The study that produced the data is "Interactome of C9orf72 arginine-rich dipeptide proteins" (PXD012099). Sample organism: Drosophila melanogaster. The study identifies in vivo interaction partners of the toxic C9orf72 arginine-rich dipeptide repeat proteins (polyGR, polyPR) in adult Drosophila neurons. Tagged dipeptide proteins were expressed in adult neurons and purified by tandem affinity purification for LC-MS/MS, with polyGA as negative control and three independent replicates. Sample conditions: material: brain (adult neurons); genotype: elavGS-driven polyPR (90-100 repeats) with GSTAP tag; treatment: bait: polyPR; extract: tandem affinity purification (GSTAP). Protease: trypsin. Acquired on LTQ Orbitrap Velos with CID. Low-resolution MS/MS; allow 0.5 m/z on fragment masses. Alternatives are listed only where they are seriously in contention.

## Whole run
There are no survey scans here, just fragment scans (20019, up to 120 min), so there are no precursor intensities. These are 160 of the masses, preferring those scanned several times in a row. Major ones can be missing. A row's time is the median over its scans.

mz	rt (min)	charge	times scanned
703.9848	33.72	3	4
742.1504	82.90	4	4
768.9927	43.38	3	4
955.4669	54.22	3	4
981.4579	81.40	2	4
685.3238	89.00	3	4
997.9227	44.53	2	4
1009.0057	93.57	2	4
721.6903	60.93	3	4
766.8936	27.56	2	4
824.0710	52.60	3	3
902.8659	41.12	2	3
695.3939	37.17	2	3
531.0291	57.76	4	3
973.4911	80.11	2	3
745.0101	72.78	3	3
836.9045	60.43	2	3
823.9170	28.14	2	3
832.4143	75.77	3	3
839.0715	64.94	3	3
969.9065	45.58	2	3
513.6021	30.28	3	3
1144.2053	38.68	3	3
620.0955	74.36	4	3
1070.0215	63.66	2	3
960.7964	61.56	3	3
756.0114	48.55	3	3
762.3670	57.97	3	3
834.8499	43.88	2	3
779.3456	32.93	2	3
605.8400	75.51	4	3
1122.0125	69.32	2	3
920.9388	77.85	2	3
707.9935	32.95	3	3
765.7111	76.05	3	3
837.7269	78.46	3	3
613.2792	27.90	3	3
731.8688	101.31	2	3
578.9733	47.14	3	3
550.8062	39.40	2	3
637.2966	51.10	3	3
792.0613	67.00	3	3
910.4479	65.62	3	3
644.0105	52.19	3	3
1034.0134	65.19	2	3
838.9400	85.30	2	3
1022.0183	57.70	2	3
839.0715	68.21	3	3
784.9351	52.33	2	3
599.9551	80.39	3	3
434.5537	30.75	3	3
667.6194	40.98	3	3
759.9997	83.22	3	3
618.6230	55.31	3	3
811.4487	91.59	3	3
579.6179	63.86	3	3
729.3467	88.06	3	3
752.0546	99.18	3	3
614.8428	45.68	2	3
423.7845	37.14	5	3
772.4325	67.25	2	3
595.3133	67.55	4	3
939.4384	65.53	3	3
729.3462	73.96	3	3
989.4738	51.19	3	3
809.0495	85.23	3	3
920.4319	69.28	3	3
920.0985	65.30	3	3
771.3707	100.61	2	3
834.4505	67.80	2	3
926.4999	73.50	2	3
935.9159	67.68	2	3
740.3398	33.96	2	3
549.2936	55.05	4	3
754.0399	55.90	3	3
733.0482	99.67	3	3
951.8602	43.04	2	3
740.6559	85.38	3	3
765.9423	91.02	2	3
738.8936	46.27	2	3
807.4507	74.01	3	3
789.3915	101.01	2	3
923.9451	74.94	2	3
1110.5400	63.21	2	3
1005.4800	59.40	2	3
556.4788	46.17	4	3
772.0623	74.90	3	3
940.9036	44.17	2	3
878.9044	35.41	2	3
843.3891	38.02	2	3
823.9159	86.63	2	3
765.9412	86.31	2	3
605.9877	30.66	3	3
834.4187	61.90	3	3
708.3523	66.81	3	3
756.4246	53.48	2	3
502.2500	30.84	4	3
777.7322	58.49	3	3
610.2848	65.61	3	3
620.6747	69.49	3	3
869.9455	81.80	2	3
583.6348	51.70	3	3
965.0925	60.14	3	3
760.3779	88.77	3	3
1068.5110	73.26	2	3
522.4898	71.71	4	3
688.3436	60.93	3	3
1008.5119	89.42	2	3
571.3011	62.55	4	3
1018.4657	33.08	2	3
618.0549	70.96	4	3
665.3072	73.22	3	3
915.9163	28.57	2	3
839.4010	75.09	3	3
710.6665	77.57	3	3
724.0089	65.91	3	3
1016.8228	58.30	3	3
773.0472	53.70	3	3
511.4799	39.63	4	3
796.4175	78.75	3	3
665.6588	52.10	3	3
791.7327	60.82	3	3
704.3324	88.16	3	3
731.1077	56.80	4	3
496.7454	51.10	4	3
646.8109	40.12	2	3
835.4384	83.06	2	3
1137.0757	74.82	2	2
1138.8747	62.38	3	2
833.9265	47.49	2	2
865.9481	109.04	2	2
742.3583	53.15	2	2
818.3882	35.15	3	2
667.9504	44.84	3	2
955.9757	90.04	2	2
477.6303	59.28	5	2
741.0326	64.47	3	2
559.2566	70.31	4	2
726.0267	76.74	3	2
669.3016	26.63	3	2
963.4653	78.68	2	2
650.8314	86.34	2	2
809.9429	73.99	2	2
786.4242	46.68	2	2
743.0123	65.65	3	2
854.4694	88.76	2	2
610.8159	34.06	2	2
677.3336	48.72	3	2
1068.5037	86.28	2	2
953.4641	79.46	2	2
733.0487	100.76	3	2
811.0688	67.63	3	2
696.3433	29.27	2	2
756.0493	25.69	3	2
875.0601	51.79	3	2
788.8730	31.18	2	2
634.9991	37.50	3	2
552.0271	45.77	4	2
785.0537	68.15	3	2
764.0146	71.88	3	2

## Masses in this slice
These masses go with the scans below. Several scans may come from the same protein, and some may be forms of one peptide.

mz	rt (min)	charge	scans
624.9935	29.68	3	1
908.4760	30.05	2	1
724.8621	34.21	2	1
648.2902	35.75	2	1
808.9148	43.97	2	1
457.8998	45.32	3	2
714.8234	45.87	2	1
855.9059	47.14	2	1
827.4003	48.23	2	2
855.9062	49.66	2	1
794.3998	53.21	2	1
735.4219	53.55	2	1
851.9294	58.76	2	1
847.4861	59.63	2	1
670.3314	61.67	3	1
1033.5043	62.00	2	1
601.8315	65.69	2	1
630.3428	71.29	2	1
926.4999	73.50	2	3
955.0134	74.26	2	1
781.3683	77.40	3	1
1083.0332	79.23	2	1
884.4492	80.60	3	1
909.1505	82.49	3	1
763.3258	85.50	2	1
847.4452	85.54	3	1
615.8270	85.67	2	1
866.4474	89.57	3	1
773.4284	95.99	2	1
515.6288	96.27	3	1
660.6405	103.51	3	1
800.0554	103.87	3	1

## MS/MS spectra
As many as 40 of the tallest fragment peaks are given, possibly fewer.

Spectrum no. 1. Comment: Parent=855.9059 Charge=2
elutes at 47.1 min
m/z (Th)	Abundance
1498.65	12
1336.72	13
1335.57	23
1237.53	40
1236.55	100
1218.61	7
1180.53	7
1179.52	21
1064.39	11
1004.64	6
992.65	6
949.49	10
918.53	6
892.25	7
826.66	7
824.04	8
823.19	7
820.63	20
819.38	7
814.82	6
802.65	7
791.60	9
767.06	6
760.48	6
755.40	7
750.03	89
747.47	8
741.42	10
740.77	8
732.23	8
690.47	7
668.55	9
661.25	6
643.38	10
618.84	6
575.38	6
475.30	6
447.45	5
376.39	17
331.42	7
Candidates, best first:
1. IVYVGDD(cam)TTDEDAIK	60%
2. IVYVGD(cam)DTTDEDAIK	5%
3. none of these	35%
Positional isomers that this scan does not fully resolve.
Source protein: Trehalose 6-phosphate phosphatase (Tppl, Q9VM18), if the peptide is right
Fragment ions for the first candidate: y3 = 331.42; b3 = 376.39; a4 = 447.45; b4 = 475.30; y5 = 575.38; y11²⁺ = 618.84; y12²⁺ = 668.55; y6 = 690.47; y13²⁺ = 750.03; y7 = 791.60; b7 = 819.38; y9 = 1064.39; y10 = 1179.52; y10 iso1 = 1180.53; y11-H2O = 1218.61; y11 = 1236.55; y11 iso1 = 1237.53; y12 = 1335.57; y12 iso1 = 1336.72; y13 = 1498.65

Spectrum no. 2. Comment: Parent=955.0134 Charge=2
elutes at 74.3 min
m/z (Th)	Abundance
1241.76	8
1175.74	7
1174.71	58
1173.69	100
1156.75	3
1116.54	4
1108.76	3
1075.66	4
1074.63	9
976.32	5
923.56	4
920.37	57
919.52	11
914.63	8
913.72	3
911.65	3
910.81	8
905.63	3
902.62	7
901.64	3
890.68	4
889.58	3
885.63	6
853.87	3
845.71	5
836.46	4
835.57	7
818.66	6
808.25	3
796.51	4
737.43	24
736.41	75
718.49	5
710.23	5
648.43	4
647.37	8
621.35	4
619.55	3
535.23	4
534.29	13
Candidates, best first:
1. (cam)-LAVGAIGHLANVPYASDLA	25%
2. LAVGAIGH(cam)LANVPYASDLA	15%
3. none of these	60%
Positional isomers that this scan does not fully resolve.
Source protein: AT02348p (UQCR-C2, Q9VV75), if the peptide is right
Fragment ions for the first candidate: y7-H2O = 718.49; y7 = 736.41; y7 iso1 = 737.43; y8 = 835.57; y8 iso1 = 836.46; b9 = 889.58; b18²⁺ = 910.81; b11 = 1074.63; b11 iso1 = 1075.66; y11-NH3 = 1116.54; b12-NH3 = 1156.75; b12 = 1173.69; b12 iso1 = 1174.71

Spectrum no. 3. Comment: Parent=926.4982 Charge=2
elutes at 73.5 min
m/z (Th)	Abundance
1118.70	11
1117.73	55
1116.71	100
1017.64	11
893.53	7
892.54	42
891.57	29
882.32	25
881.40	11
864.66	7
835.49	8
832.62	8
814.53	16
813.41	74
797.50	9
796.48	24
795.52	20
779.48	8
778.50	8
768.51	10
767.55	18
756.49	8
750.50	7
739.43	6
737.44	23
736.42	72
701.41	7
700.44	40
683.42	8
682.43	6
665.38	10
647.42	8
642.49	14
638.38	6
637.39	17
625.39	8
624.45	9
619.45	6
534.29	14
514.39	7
Candidates, best first:
1. LAVGAIGHLANVPYASDLA	65%
2. none of these	35%
Source protein: AT02348p (UQCR-C2, Q9VV75), if the peptide is right
Fragment ions: y7 = 736.42; y7 iso1 = 737.44; y15²⁺ = 756.49; b9 = 832.62; y8 = 835.49; b11 = 1017.64; b12 = 1116.71; b12 iso1 = 1117.73

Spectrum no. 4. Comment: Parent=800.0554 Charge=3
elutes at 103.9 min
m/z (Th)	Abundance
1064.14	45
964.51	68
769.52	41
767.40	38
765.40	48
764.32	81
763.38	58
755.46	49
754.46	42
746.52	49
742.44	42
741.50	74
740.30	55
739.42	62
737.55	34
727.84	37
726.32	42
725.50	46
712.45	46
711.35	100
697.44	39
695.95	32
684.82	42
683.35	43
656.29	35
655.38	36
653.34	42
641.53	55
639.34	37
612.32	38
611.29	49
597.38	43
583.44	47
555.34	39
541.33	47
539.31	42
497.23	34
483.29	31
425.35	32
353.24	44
Candidates, best first: none found

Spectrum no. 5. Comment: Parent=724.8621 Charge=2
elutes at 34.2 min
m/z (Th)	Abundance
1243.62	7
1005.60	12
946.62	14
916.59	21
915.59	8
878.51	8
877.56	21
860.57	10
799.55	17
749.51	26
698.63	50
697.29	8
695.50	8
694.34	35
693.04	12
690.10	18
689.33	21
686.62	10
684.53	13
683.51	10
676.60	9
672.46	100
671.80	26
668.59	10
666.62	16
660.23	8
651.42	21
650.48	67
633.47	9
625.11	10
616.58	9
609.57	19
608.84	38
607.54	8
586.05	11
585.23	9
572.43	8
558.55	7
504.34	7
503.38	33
Candidates, best first:
1. ISDQQQVFGNNAK	99%
Source protein: Protein Obscurin (Obsc, A8DYP0)
Fragment ions: y5 = 503.38; y5 iso1 = 504.34; b5 = 572.43; y11²⁺ = 625.11; y6 = 650.48; y6 iso1 = 651.42; y12²⁺ = 668.59; a6 = 672.46; y7 = 749.51; b7 = 799.55; y8-NH3 = 860.57; y8 = 877.56; y8 iso1 = 878.51; b8 = 946.62; y9 = 1005.60

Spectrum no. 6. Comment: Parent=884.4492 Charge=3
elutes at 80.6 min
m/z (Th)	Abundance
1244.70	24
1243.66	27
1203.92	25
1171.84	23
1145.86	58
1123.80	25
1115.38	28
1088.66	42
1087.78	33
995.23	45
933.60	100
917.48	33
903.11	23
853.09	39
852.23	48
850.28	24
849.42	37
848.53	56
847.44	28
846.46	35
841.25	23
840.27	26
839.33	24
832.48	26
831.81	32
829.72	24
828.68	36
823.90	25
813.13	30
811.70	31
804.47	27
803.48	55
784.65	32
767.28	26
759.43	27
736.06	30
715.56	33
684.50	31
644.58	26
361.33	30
Candidates, best first:
1. YQLPSDVNPDTVTSSLSSDGLLTIK selected as M+1	75%
2. YQLPSDVN(deam)PDTVTSSLSSDGLLTIK	5%
3. YQ(deam)LPSDVNPDTVTSSLSSDGLLTIK	5%
A deamidated peptide is hard to tell from a heavier isotope of the unmodified one.
Source protein: Protein lethal(2)essential for life (l(2)efl, P82147)
Fragment ions for the first candidate: y3 = 361.33; y6 = 644.58; y7 or b14²⁺ = 759.43; b7 = 803.48; b7 iso1 = 804.47; y8 = 846.46; b17²⁺ = 903.11; b8 = 917.48; y9 = 933.60; b19-H2O²⁺ = 995.23; y22²⁺ = 1123.80; b22²⁺ = 1145.86; b24-H2O²⁺ = 1243.66

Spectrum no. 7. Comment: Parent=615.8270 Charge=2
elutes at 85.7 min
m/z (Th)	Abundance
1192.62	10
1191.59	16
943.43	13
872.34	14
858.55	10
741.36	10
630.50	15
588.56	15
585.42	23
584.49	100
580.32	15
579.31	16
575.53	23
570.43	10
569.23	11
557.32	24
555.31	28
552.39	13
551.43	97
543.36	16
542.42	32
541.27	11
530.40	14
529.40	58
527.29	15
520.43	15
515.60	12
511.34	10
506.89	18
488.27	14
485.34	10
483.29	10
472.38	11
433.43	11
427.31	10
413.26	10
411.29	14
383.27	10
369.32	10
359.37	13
Candidates, best first:
1. (fo)-C(cam)IADLSALALR	40%
2. none of these	60%
Source protein: ATP synthase subunit b, mitochondrial (ATPsynB, Q94516), if the peptide is right
Fragment ions: y3 = 359.37; y4 = 472.38; b4 = 488.27; y6 = 630.50; b7-H2O = 741.36; y8 = 858.55; b8 = 872.34; b9 = 943.43

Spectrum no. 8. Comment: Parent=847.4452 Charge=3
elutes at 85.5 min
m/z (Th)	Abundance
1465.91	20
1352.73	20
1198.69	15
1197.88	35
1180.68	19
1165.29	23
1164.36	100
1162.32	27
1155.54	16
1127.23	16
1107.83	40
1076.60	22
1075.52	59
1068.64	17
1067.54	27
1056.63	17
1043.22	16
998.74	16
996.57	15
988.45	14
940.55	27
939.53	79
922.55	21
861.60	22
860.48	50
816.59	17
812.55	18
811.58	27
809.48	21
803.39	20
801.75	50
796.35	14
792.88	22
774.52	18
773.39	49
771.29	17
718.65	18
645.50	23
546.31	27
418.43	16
Candidates, best first:
1. NVLEADALLGAIDGISQSQVQEAAK	99%
Source protein: AT02348p (UQCR-C2, Q9VV75)
Fragment ions: y5 = 546.31; y6 = 645.50; y7 = 773.39; y7 iso1 = 774.52; y16²⁺ = 801.75; b8-NH3 = 809.48; y8 = 860.48; y8 iso1 = 861.60; b9-NH3 = 922.55; b9 = 939.53; b9 iso1 = 940.55; y9 = 988.45; b10 = 996.57; y21²⁺ = 1043.22; b11 = 1067.54; b11 iso1 = 1068.64; y10 = 1075.52; y10 iso1 = 1076.60; y22²⁺ = 1107.83; b23²⁺ = 1162.32; y23²⁺ = 1164.36; b12 = 1180.68; b24²⁺ = 1197.88; b14 = 1352.73; b15 = 1465.91

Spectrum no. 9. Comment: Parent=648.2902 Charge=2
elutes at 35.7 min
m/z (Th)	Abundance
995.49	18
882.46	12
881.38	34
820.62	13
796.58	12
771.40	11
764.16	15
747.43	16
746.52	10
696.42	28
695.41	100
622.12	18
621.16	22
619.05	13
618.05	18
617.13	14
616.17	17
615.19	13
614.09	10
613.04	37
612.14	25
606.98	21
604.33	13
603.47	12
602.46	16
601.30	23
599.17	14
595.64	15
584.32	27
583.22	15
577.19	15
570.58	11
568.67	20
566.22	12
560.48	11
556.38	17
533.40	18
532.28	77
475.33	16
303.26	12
Candidates, best first:
1. AASANWYGGD(cam)AR	55%
2. none of these	45%
Source protein: AT02348p (UQCR-C2, Q9VV75), if the peptide is right
Fragment ions: y4 = 475.33; y5 = 532.28; y5 iso1 = 533.40; b6-H2O = 583.22; b6-NH3 = 584.32; b6 = 601.30; y11²⁺ = 613.04; y6 = 695.41; y6 iso1 = 696.42; b7-NH3 = 747.43; y7 = 881.38; y7 iso1 = 882.46; y8 = 995.49

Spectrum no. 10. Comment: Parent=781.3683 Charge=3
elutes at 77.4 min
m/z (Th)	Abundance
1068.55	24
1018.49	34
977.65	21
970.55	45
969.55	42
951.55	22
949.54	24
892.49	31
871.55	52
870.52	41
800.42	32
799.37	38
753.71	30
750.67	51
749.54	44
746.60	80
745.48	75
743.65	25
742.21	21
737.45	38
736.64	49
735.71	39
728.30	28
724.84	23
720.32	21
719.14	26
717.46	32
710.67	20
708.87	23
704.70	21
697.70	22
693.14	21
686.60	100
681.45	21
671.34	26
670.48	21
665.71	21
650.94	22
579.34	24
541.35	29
Candidates, best first:
1. ILEVTDENEDNVVAEFDNFK selected as M+2	90%
Source protein: Protein Obscurin (Obsc, A8DYP0)
Fragment ions: y5 = 670.48; b6 = 671.34; b12²⁺ = 686.60; b13²⁺ = 735.71; y6 = 799.37; y7 = 870.52; y8 = 969.55; y9 = 1068.55

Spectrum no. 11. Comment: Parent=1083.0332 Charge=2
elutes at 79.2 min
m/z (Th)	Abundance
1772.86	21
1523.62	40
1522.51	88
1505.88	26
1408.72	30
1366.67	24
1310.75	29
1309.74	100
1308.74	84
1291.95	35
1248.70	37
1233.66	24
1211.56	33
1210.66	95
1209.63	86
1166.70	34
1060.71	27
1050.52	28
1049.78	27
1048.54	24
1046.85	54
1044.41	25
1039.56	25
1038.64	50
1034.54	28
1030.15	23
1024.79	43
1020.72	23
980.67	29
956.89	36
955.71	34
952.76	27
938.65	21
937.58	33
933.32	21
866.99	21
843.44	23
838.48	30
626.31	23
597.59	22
Candidates, best first: none found

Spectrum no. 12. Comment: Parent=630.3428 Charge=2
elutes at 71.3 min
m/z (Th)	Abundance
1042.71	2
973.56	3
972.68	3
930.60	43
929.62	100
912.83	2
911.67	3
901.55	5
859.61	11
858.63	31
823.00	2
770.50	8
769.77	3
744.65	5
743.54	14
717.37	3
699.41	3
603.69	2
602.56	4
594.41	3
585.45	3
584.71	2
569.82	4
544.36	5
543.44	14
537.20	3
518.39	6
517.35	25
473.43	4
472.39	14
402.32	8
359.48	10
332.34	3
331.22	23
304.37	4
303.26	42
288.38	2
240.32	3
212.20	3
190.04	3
Candidates, best first:
1. (cam)-C(cam)IADLSALALR	90%
Source protein: ATP synthase subunit b, mitochondrial (ATPsynB, Q94516)
Fragment ions: y2 = 288.38; a2 = 303.26; b2 = 331.22; y3 = 359.48; b3 = 402.32; y4 = 472.39; y4 iso1 = 473.43; b4 = 517.35; b4 iso1 = 518.39; y5 = 543.44; y5 iso1 = 544.36; b6-H2O = 699.41; b6 = 717.37; y7 = 743.54; y7 iso1 = 744.65; b7-H2O = 770.50; y8 = 858.63; y8 iso1 = 859.61; b8 = 901.55; y9-H2O = 911.67; y9 = 929.62; y9 iso1 = 930.60; b9 = 972.68; y10 = 1042.71

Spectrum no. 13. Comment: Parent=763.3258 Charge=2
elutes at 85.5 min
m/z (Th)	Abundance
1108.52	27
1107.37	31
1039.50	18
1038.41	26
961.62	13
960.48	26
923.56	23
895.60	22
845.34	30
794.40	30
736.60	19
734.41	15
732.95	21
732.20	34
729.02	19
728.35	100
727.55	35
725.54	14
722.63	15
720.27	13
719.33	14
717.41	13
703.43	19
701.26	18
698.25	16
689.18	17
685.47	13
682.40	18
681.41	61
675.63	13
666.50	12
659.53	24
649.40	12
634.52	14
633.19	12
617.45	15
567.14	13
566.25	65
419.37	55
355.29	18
Candidates, best first:
1. DWWDELDFPM(ox)R	98%
Source protein: Protein lethal(2)essential for life (l(2)efl, P82147)
Fragment ions: y3 = 419.37; y4 = 566.25; y4 iso1 = 567.14; y5 = 681.41; y5 iso1 = 682.40; b5 = 732.20; y6 = 794.40; b6 = 845.34; y7 = 923.56; b7 = 960.48; b7 iso1 = 961.62; y8 = 1038.41; y8 iso1 = 1039.50; b8 = 1107.37; b8 iso1 = 1108.52

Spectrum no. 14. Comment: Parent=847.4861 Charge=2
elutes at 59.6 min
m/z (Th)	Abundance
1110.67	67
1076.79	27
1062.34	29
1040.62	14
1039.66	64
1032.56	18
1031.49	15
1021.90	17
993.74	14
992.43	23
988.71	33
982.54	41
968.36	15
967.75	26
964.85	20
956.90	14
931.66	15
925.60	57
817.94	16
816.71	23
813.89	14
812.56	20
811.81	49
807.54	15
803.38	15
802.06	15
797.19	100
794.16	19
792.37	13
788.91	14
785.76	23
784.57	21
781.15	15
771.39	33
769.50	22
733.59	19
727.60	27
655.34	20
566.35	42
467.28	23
Candidates, best first:
1. (cam)-VLNTVAGGPTPTQLLR	35%
2. none of these	65%
Source protein: Protein Obscurin (Obsc, A8DYP0), if the peptide is right
Fragment ions: b4-H2O = 467.28; b5-H2O = 566.35; b6 = 655.34; y6 = 727.60; b8 = 769.50; y8 = 925.60; b10 = 967.75; y9 = 982.54; y10 = 1039.66; y10 iso1 = 1040.62; y11 = 1110.67

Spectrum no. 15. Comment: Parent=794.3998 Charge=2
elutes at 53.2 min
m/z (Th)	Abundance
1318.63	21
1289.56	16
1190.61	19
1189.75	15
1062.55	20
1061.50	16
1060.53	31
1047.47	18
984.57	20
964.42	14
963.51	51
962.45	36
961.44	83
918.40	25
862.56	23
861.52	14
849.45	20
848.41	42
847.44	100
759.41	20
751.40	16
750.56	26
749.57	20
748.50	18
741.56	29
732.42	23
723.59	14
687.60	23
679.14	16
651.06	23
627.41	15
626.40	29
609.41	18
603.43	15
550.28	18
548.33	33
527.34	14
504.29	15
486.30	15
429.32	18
Candidates, best first:
1. ITLAEVNPSLC(cam)DQK	85%
2. none of these	15%
Source protein: Papilin (Ppn, Q868Z9)
Fragment ions: y4 = 550.28; b6-H2O = 609.41; b6 = 627.41; y12²⁺ = 687.60; y6-H2O = 732.42; b7 = 741.56; y7 = 847.44; y7 iso1 = 848.41; y8 = 961.44; y8 iso1 = 962.45; y9 = 1060.53; y9 iso1 = 1061.50

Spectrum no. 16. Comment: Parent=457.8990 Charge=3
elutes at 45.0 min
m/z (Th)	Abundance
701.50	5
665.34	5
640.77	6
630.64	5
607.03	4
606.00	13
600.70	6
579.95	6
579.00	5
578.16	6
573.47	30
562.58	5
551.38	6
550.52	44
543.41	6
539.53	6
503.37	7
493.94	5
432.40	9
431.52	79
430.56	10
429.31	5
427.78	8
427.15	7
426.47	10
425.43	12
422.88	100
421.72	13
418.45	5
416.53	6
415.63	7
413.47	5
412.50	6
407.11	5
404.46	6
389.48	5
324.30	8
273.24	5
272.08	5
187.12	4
Candidates, best first: unknown

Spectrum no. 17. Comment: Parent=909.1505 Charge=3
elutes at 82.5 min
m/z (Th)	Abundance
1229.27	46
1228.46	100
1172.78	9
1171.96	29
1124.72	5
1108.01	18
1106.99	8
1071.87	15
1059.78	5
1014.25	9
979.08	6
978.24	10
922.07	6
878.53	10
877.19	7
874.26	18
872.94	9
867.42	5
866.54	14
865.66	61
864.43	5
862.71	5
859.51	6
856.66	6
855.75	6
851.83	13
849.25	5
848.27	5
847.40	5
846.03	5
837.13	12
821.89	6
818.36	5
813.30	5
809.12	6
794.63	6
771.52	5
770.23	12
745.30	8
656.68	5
Candidates, best first:
1. (cam)-NVLEADALLGAIDGISQSQVQEAAKK	25%
2. NVLE(cam)ADALLGAIDGISQSQVQEAAKK	5%
3. none of these	70%
Positional isomers that this scan does not fully resolve.
Source protein: AT02348p (UQCR-C2, Q9VV75), if the peptide is right
Fragment ions for the first candidate: b7 = 770.23; y16²⁺ = 837.13; y17²⁺ = 865.66; y18²⁺ = 922.07; y20²⁺ = 1014.25; y21²⁺ = 1071.87; y22²⁺ = 1106.99; b11 = 1124.72; y23²⁺ = 1171.96; y24²⁺ = 1228.46

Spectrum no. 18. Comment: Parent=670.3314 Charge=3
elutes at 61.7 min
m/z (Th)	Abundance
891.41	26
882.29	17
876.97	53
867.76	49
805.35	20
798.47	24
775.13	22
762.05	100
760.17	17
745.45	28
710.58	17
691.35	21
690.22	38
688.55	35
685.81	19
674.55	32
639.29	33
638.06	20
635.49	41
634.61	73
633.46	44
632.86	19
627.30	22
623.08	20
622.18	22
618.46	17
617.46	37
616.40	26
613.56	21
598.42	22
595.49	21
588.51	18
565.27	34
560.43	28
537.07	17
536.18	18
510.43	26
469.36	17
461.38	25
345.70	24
Candidates, best first:
1. GTSAGLFGEAVNC(cam)AGGVGASVK	99%
Source protein: AT02348p (UQCR-C2, Q9VV75)
Fragment ions: y5 = 461.38; b6-H2O = 469.36; y11²⁺ = 510.43; y6 = 560.43; y13²⁺ = 595.49; b7-H2O = 616.40; y7 = 617.46; y7 iso1 = 618.46; b13²⁺ = 632.86; b7 = 634.61; y8 = 674.55; y15²⁺ = 688.55; y9 = 745.45; y16²⁺ = 762.05; b17²⁺ = 775.13; b10 = 891.41

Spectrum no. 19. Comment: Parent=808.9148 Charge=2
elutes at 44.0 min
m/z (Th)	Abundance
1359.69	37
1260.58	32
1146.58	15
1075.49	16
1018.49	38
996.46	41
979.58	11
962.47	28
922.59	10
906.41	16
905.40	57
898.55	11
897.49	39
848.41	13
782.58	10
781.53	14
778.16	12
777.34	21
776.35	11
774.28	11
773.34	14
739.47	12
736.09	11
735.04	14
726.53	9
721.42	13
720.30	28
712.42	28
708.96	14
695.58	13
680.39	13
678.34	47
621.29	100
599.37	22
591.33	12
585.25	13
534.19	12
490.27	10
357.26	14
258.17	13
Candidates, best first:
1. (cam)-TVVNQLNAVSTEER	70%
2. none of these	30%
Source protein: AT02348p (UQCR-C2, Q9VV75), if the peptide is right
Fragment ions: b2 = 258.17; b3 = 357.26; y4 = 534.19; b5 = 599.37; y5 = 621.29; y12²⁺ = 680.39; b6 = 712.42; y6 = 720.30; y6 iso1 = 721.42; y7-H2O = 773.34; b8 = 897.49; b8 iso1 = 898.55; y8 = 905.40; y8 iso1 = 906.41; b9-NH3 = 979.58; b9 = 996.46; y9 = 1018.49; y10 = 1146.58; y11 = 1260.58; y12 = 1359.69

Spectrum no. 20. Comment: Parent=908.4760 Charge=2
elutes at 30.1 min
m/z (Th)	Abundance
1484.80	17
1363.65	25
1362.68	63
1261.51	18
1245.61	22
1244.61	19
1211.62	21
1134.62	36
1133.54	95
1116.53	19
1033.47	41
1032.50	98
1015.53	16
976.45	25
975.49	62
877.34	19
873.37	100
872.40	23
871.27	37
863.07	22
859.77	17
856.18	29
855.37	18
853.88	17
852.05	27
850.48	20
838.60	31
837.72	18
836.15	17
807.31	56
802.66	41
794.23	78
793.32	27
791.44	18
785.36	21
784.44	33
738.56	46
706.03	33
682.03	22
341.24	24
Candidates, best first:
1. LVQITQTGPSSKEDNAK	99%
Source protein: Protein lethal(2)essential for life (l(2)efl, P82147)
Fragment ions: b3 = 341.24; y13²⁺ = 682.03; y14²⁺ = 738.56; b7 = 784.44; b7 iso1 = 785.36; y7 = 791.44; y15²⁺ = 802.66; y16²⁺ = 852.05; y9 = 975.49; y9 iso1 = 976.45; y10-NH3 = 1015.53; y10 = 1032.50; y10 iso1 = 1033.47; y11-NH3 = 1116.53; y11 = 1133.54; y11 iso1 = 1134.62; y12-NH3 = 1244.61; y12 = 1261.51; y13 = 1362.68; y13 iso1 = 1363.65; b14 = 1484.80

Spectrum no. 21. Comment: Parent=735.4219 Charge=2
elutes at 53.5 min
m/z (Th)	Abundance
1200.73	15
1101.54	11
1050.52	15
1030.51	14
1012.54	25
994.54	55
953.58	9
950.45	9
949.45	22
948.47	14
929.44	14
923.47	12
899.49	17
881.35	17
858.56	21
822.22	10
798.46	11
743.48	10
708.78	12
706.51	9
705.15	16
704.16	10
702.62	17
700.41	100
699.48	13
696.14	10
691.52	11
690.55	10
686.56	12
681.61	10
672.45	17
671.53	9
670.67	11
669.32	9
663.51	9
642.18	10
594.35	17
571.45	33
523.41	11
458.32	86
Candidates, best first:
1. (cam)-LVVATADATLPVSR	70%
2. none of these	30%
Source protein: AT02348p (UQCR-C2, Q9VV75), if the peptide is right
Fragment ions: y4 = 458.32; b5-H2O = 523.41; y5 = 571.45; b6-H2O = 594.35; y6 = 672.45; y7 = 743.48; b8 = 798.46; y8 = 858.56; b9-H2O = 881.35; b9 = 899.49; y9 = 929.44; b10-H2O = 994.54; b10 = 1012.54; y10 = 1030.51; y11 = 1101.54; y12 = 1200.73

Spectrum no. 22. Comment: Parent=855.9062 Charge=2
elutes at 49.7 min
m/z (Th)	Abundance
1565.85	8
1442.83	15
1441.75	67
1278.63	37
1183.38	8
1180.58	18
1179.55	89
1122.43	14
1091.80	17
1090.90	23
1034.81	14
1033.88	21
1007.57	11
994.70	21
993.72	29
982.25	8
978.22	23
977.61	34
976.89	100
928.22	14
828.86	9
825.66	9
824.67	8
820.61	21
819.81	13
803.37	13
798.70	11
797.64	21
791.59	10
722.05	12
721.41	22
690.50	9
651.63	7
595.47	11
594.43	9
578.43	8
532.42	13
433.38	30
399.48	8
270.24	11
Candidates, best first:
1. (cam)-IVYVGDDTTDEDAIK	70%
2. none of these	30%
Source protein: Trehalose 6-phosphate phosphatase (Tppl, Q9VM18), if the peptide is right
Fragment ions: b2 = 270.24; b3 = 433.38; b4 = 532.42; y6 = 690.50; y13²⁺ = 721.41; y7 = 791.59; y9 = 1007.57; y10 = 1122.43; y11 = 1179.55; y11 iso1 = 1180.58; y12 = 1278.63; y13 = 1441.75; y13 iso1 = 1442.83

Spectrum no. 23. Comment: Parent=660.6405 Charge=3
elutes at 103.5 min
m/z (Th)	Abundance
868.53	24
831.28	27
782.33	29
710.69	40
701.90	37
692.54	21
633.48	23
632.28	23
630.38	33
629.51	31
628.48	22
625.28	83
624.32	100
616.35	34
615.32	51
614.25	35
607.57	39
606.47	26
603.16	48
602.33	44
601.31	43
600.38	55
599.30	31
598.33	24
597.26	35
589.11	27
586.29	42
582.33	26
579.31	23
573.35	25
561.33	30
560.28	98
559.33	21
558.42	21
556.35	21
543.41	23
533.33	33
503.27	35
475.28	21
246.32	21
Candidates, best first:
1. GRFGDRGGGGGGGGHHRDDR	65%
2. none of these	35%
Source protein: Putative RNA-binding protein Alsin2 (Alsin2, Q9VVI1), if the peptide is right
Fragment ions: y8²⁺ = 475.28; b5 = 533.33; y4-H2O = 543.41; b14²⁺ = 573.35; y12²⁺ = 589.11; b16²⁺ = 710.69; y16²⁺ = 782.33

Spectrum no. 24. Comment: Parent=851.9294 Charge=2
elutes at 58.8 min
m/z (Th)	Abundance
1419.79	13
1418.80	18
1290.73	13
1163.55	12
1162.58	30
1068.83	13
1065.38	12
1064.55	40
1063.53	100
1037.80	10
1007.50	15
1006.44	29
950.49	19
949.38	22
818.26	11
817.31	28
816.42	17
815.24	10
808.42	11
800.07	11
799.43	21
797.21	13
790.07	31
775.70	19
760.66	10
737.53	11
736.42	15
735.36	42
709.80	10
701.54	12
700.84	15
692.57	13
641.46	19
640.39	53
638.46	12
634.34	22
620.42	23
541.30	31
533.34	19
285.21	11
Candidates, best first:
1. (cam)-NIQQVGGTLTTWGDR	70%
2. none of these	30%
Source protein: AT02348p (UQCR-C2, Q9VV75), if the peptide is right
Fragment ions: b2 = 285.21; y4 = 533.34; b4 = 541.30; y5 = 634.34; b5 = 640.39; b5 iso1 = 641.46; y13-H2O²⁺ = 700.84; y13²⁺ = 709.80; y6 = 735.36; y8 = 949.38; y9 = 1006.44; y9 iso1 = 1007.50; y10 = 1063.53; y10 iso1 = 1064.55; y11 = 1162.58; y11 iso1 = 1163.55; y12 = 1290.73; y13 = 1418.80; y13 iso1 = 1419.79

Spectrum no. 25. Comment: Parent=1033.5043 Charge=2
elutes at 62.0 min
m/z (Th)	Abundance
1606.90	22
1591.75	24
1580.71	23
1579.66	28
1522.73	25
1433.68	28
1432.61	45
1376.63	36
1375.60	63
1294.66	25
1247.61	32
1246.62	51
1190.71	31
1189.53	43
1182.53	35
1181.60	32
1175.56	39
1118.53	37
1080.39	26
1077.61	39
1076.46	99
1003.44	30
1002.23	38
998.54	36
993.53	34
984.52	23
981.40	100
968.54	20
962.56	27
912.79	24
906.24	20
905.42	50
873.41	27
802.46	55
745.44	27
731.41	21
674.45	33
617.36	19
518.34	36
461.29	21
Candidates, best first: unidentified

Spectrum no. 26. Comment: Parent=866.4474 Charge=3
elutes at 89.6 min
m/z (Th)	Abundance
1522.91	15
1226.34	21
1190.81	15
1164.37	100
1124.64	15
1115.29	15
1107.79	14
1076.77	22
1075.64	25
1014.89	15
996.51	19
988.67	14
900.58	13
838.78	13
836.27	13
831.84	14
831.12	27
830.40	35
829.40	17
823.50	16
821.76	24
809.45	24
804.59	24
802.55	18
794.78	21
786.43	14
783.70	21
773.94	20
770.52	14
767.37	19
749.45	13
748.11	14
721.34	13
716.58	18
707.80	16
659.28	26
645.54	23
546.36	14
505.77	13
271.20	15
Candidates, best first:
1. (cam)-NVLEADALLGAIDGISQSQVQEAAK	30%
2. none of these	70%
Source protein: AT02348p (UQCR-C2, Q9VV75), if the peptide is right
Fragment ions: b2 = 271.20; y5 = 546.36; y6 = 645.54; b7 = 770.52; y9 = 988.67; b9 = 996.51; y10 = 1075.64; y22²⁺ = 1107.79; b11 = 1124.64; y23²⁺ = 1164.37; b23²⁺ = 1190.81; b24²⁺ = 1226.34; b15 = 1522.91

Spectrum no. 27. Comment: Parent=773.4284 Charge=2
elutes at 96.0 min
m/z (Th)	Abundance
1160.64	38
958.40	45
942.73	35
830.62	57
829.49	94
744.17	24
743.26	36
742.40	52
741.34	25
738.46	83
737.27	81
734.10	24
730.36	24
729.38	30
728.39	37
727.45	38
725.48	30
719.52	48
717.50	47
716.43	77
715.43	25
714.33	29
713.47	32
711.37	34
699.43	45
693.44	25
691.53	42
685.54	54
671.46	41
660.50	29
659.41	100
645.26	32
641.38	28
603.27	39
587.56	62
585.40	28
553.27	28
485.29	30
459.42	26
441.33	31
Candidates, best first: no reliable match

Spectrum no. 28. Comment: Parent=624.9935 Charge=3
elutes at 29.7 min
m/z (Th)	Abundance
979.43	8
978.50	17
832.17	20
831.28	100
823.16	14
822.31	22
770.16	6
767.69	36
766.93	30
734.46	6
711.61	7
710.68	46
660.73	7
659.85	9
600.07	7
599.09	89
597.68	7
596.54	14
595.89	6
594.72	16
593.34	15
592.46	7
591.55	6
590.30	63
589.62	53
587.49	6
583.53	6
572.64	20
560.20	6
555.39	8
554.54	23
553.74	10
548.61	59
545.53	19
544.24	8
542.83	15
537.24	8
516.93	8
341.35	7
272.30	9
Candidates, best first:
1. LVQITQTGPSSKED(cam)NAK	15%
2. LVQITQTGPSSKE(cam)DNAK	15%
3. none of these	70%
Positional isomers that this scan does not fully resolve.
Source protein: Protein lethal(2)essential for life (l(2)efl, P82147), if the peptide is right
Fragment ions for the first candidate: b3 = 341.35; y9²⁺ = 516.93; y10²⁺ = 545.53; y15³⁺ = 554.54; y12²⁺ = 659.85; y13²⁺ = 710.68; y14²⁺ = 766.93; y15²⁺ = 831.28

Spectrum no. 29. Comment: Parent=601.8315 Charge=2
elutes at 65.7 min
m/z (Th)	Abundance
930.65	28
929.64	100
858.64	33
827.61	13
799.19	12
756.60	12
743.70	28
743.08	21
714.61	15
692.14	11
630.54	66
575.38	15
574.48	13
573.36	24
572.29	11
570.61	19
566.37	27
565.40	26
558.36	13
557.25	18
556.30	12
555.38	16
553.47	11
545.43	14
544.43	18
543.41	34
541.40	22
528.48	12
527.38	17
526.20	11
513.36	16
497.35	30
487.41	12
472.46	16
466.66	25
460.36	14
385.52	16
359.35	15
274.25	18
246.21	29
Against scan 12, this peptide measures about 57.02 Da lighter. Shared peaks include that scan's y3, y4, y5, y7, y8 and y9. Shifted by that mass: scan 12's b2 to 274.25, b4 to 460.36.
Candidates, best first:
1. C(cam)IADLSALALR	99%
Source protein: ATP synthase subunit b, mitochondrial (ATPsynB, Q94516)
Fragment ions: a2 = 246.21; b2 = 274.25; y3 = 359.35; b4 = 460.36; y4 = 472.46; y5 = 543.41; b5-H2O = 555.38; b5 = 573.36; y6 = 630.54; y7 = 743.70; y8 = 858.64; y9 = 929.64; y9 iso1 = 930.65

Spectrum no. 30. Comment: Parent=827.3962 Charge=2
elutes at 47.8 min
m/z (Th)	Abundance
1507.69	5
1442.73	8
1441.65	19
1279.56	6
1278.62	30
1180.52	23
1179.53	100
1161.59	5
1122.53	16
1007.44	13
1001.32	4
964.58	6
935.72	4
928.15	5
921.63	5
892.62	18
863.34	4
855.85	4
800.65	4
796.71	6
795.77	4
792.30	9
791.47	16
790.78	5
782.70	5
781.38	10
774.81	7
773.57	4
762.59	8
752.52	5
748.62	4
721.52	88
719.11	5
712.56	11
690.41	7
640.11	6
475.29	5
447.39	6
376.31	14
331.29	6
Candidates, best first:
1. IVYVGDDTTDEDAIK	99%
Source protein: Trehalose 6-phosphate phosphatase (Tppl, Q9VM18)
Fragment ions: y3 = 331.29; b3 = 376.31; a4 = 447.39; b4 = 475.29; y12²⁺ = 640.11; y6 = 690.41; y13-H2O²⁺ = 712.56; y13²⁺ = 721.52; y7 = 791.47; y7 iso1 = 792.30; b8 = 863.34; y8 = 892.62; b9 = 964.58; y9 = 1007.44; y10 = 1122.53; y11-H2O = 1161.59; y11 = 1179.53; y11 iso1 = 1180.52; y12 = 1278.62; y12 iso1 = 1279.56; y13 = 1441.65; y13 iso1 = 1442.73; b14 = 1507.69

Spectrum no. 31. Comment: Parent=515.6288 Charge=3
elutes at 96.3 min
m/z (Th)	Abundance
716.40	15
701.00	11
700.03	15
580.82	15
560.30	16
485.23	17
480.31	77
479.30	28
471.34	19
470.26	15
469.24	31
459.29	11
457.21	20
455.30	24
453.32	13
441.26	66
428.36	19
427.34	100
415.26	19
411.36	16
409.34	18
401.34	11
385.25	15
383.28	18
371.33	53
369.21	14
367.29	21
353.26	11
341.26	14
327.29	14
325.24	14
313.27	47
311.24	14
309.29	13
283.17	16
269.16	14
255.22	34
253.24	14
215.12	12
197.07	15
Candidates, best first:
1. EALAFAILEQALGAK	90%
Source protein: AT02348p (UQCR-C2, Q9VV75)
Fragment ions: b4-H2O = 367.29; b4 = 385.25; y8²⁺ or b8²⁺ = 415.26; y5-H2O = 441.26; y5 = 459.29; y11²⁺ = 580.82; y7 or b7 = 716.40

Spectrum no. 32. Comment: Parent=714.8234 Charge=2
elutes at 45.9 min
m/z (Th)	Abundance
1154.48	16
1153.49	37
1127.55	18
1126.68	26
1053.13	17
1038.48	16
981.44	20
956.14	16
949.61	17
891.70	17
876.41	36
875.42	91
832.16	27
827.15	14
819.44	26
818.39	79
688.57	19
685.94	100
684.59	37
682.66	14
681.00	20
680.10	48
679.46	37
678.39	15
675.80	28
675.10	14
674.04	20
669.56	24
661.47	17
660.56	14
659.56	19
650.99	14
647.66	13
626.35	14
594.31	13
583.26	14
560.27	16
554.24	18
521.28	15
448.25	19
Candidates, best first:
1. (cam)-AFGDYPAEYNPK	35%
2. AFGDYPAE(cam)YNPK	15%
3. AFGD(cam)YPAEYNPK	15%
4. none of these	35%
Positional isomers that this scan does not fully resolve.
Source protein: Putative ATP synthase subunit f, mitochondrial (ATPsynF, Q9W141), if the peptide is right
Fragment ions for the first candidate: b4 = 448.25; y4 = 521.28; a5 = 583.26; y11²⁺ = 650.99; y7 = 818.39; y7 iso1 = 819.44; y8 = 981.44; y10 = 1153.49; y10 iso1 = 1154.48

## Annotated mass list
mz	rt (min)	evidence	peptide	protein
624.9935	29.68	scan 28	LVQITQTGPSSKED(cam)NAK (only a guess)	l(2)efl, if the peptide is right
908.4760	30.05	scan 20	LVQITQTGPSSKEDNAK	l(2)efl
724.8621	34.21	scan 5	ISDQQQVFGNNAK	Obsc
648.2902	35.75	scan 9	AASANWYGGD(cam)AR (uncertain)	UQCR-C2, if the peptide is right
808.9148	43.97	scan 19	(cam)-TVVNQLNAVSTEER (uncertain)	UQCR-C2, if the peptide is right
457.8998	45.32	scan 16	unknown	-
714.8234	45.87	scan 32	(cam)-AFGDYPAEYNPK (only a guess)	ATPsynF, if the peptide is right
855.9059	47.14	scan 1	IVYVGDD(cam)TTDEDAIK (uncertain)	Tppl, if the peptide is right
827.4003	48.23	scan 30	IVYVGDDTTDEDAIK	Tppl
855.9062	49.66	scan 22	(cam)-IVYVGDDTTDEDAIK (uncertain)	Tppl, if the peptide is right
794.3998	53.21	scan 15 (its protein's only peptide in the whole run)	ITLAEVNPSLC(cam)DQK	Ppn (rests on one peptide)
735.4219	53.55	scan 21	(cam)-LVVATADATLPVSR (uncertain)	UQCR-C2, if the peptide is right
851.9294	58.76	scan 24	(cam)-NIQQVGGTLTTWGDR (uncertain)	UQCR-C2, if the peptide is right
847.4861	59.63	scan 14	(cam)-VLNTVAGGPTPTQLLR (only a guess)	Obsc, if the peptide is right
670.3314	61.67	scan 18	GTSAGLFGEAVNC(cam)AGGVGASVK	UQCR-C2
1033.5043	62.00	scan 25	unknown	-
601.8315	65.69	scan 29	C(cam)IADLSALALR	ATPsynB
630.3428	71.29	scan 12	(cam)-C(cam)IADLSALALR	ATPsynB
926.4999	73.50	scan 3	LAVGAIGHLANVPYASDLA (uncertain)	UQCR-C2, if the peptide is right
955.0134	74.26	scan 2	(cam)-LAVGAIGHLANVPYASDLA (only a guess)	UQCR-C2, if the peptide is right
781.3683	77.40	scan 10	ILEVTDENEDNVVAEFDNFK selected as M+2	Obsc
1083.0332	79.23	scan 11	unknown	-
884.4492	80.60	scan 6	YQLPSDVNPDTVTSSLSSDGLLTIK selected as M+1 (uncertain)	l(2)efl
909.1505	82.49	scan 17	(cam)-NVLEADALLGAIDGISQSQVQEAAKK (only a guess)	UQCR-C2, if the peptide is right
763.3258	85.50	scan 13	DWWDELDFPM(ox)R	l(2)efl
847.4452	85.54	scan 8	NVLEADALLGAIDGISQSQVQEAAK	UQCR-C2
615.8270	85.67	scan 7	(fo)-C(cam)IADLSALALR (only a guess)	ATPsynB, if the peptide is right
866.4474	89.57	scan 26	(cam)-NVLEADALLGAIDGISQSQVQEAAK (only a guess)	UQCR-C2, if the peptide is right
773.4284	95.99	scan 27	unknown	-
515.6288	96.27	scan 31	EALAFAILEQALGAK	UQCR-C2
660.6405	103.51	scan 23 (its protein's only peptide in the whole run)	GRFGDRGGGGGGGGHHRDDR (uncertain)	Alsin2, if the peptide is right (rests on one peptide)
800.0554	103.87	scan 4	unknown	-

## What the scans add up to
- Scans 5 and 10: 2 peptides of Protein Obscurin (Obsc, A8DYP0). These scans cover residues 2621-2633 and 3927-3946 of its 4218 residues. Scan 14 may belong here too.
- Scans 6, 13 and 20: 3 peptides of Protein lethal(2)essential for life (l(2)efl, P82147). These scans cover residues 10-20, 126-150 and 164-180 of its 187 residues. Scan 28 may belong here too.
- Scans 8, 18 and 31: 3 peptides of AT02348p (UQCR-C2, Q9VV75). These scans cover residues 272-286, 292-313 and 391-415 of its 440 residues. Scans 2, 3, 9, 17, 19, 21, 24 and 26 may belong here too.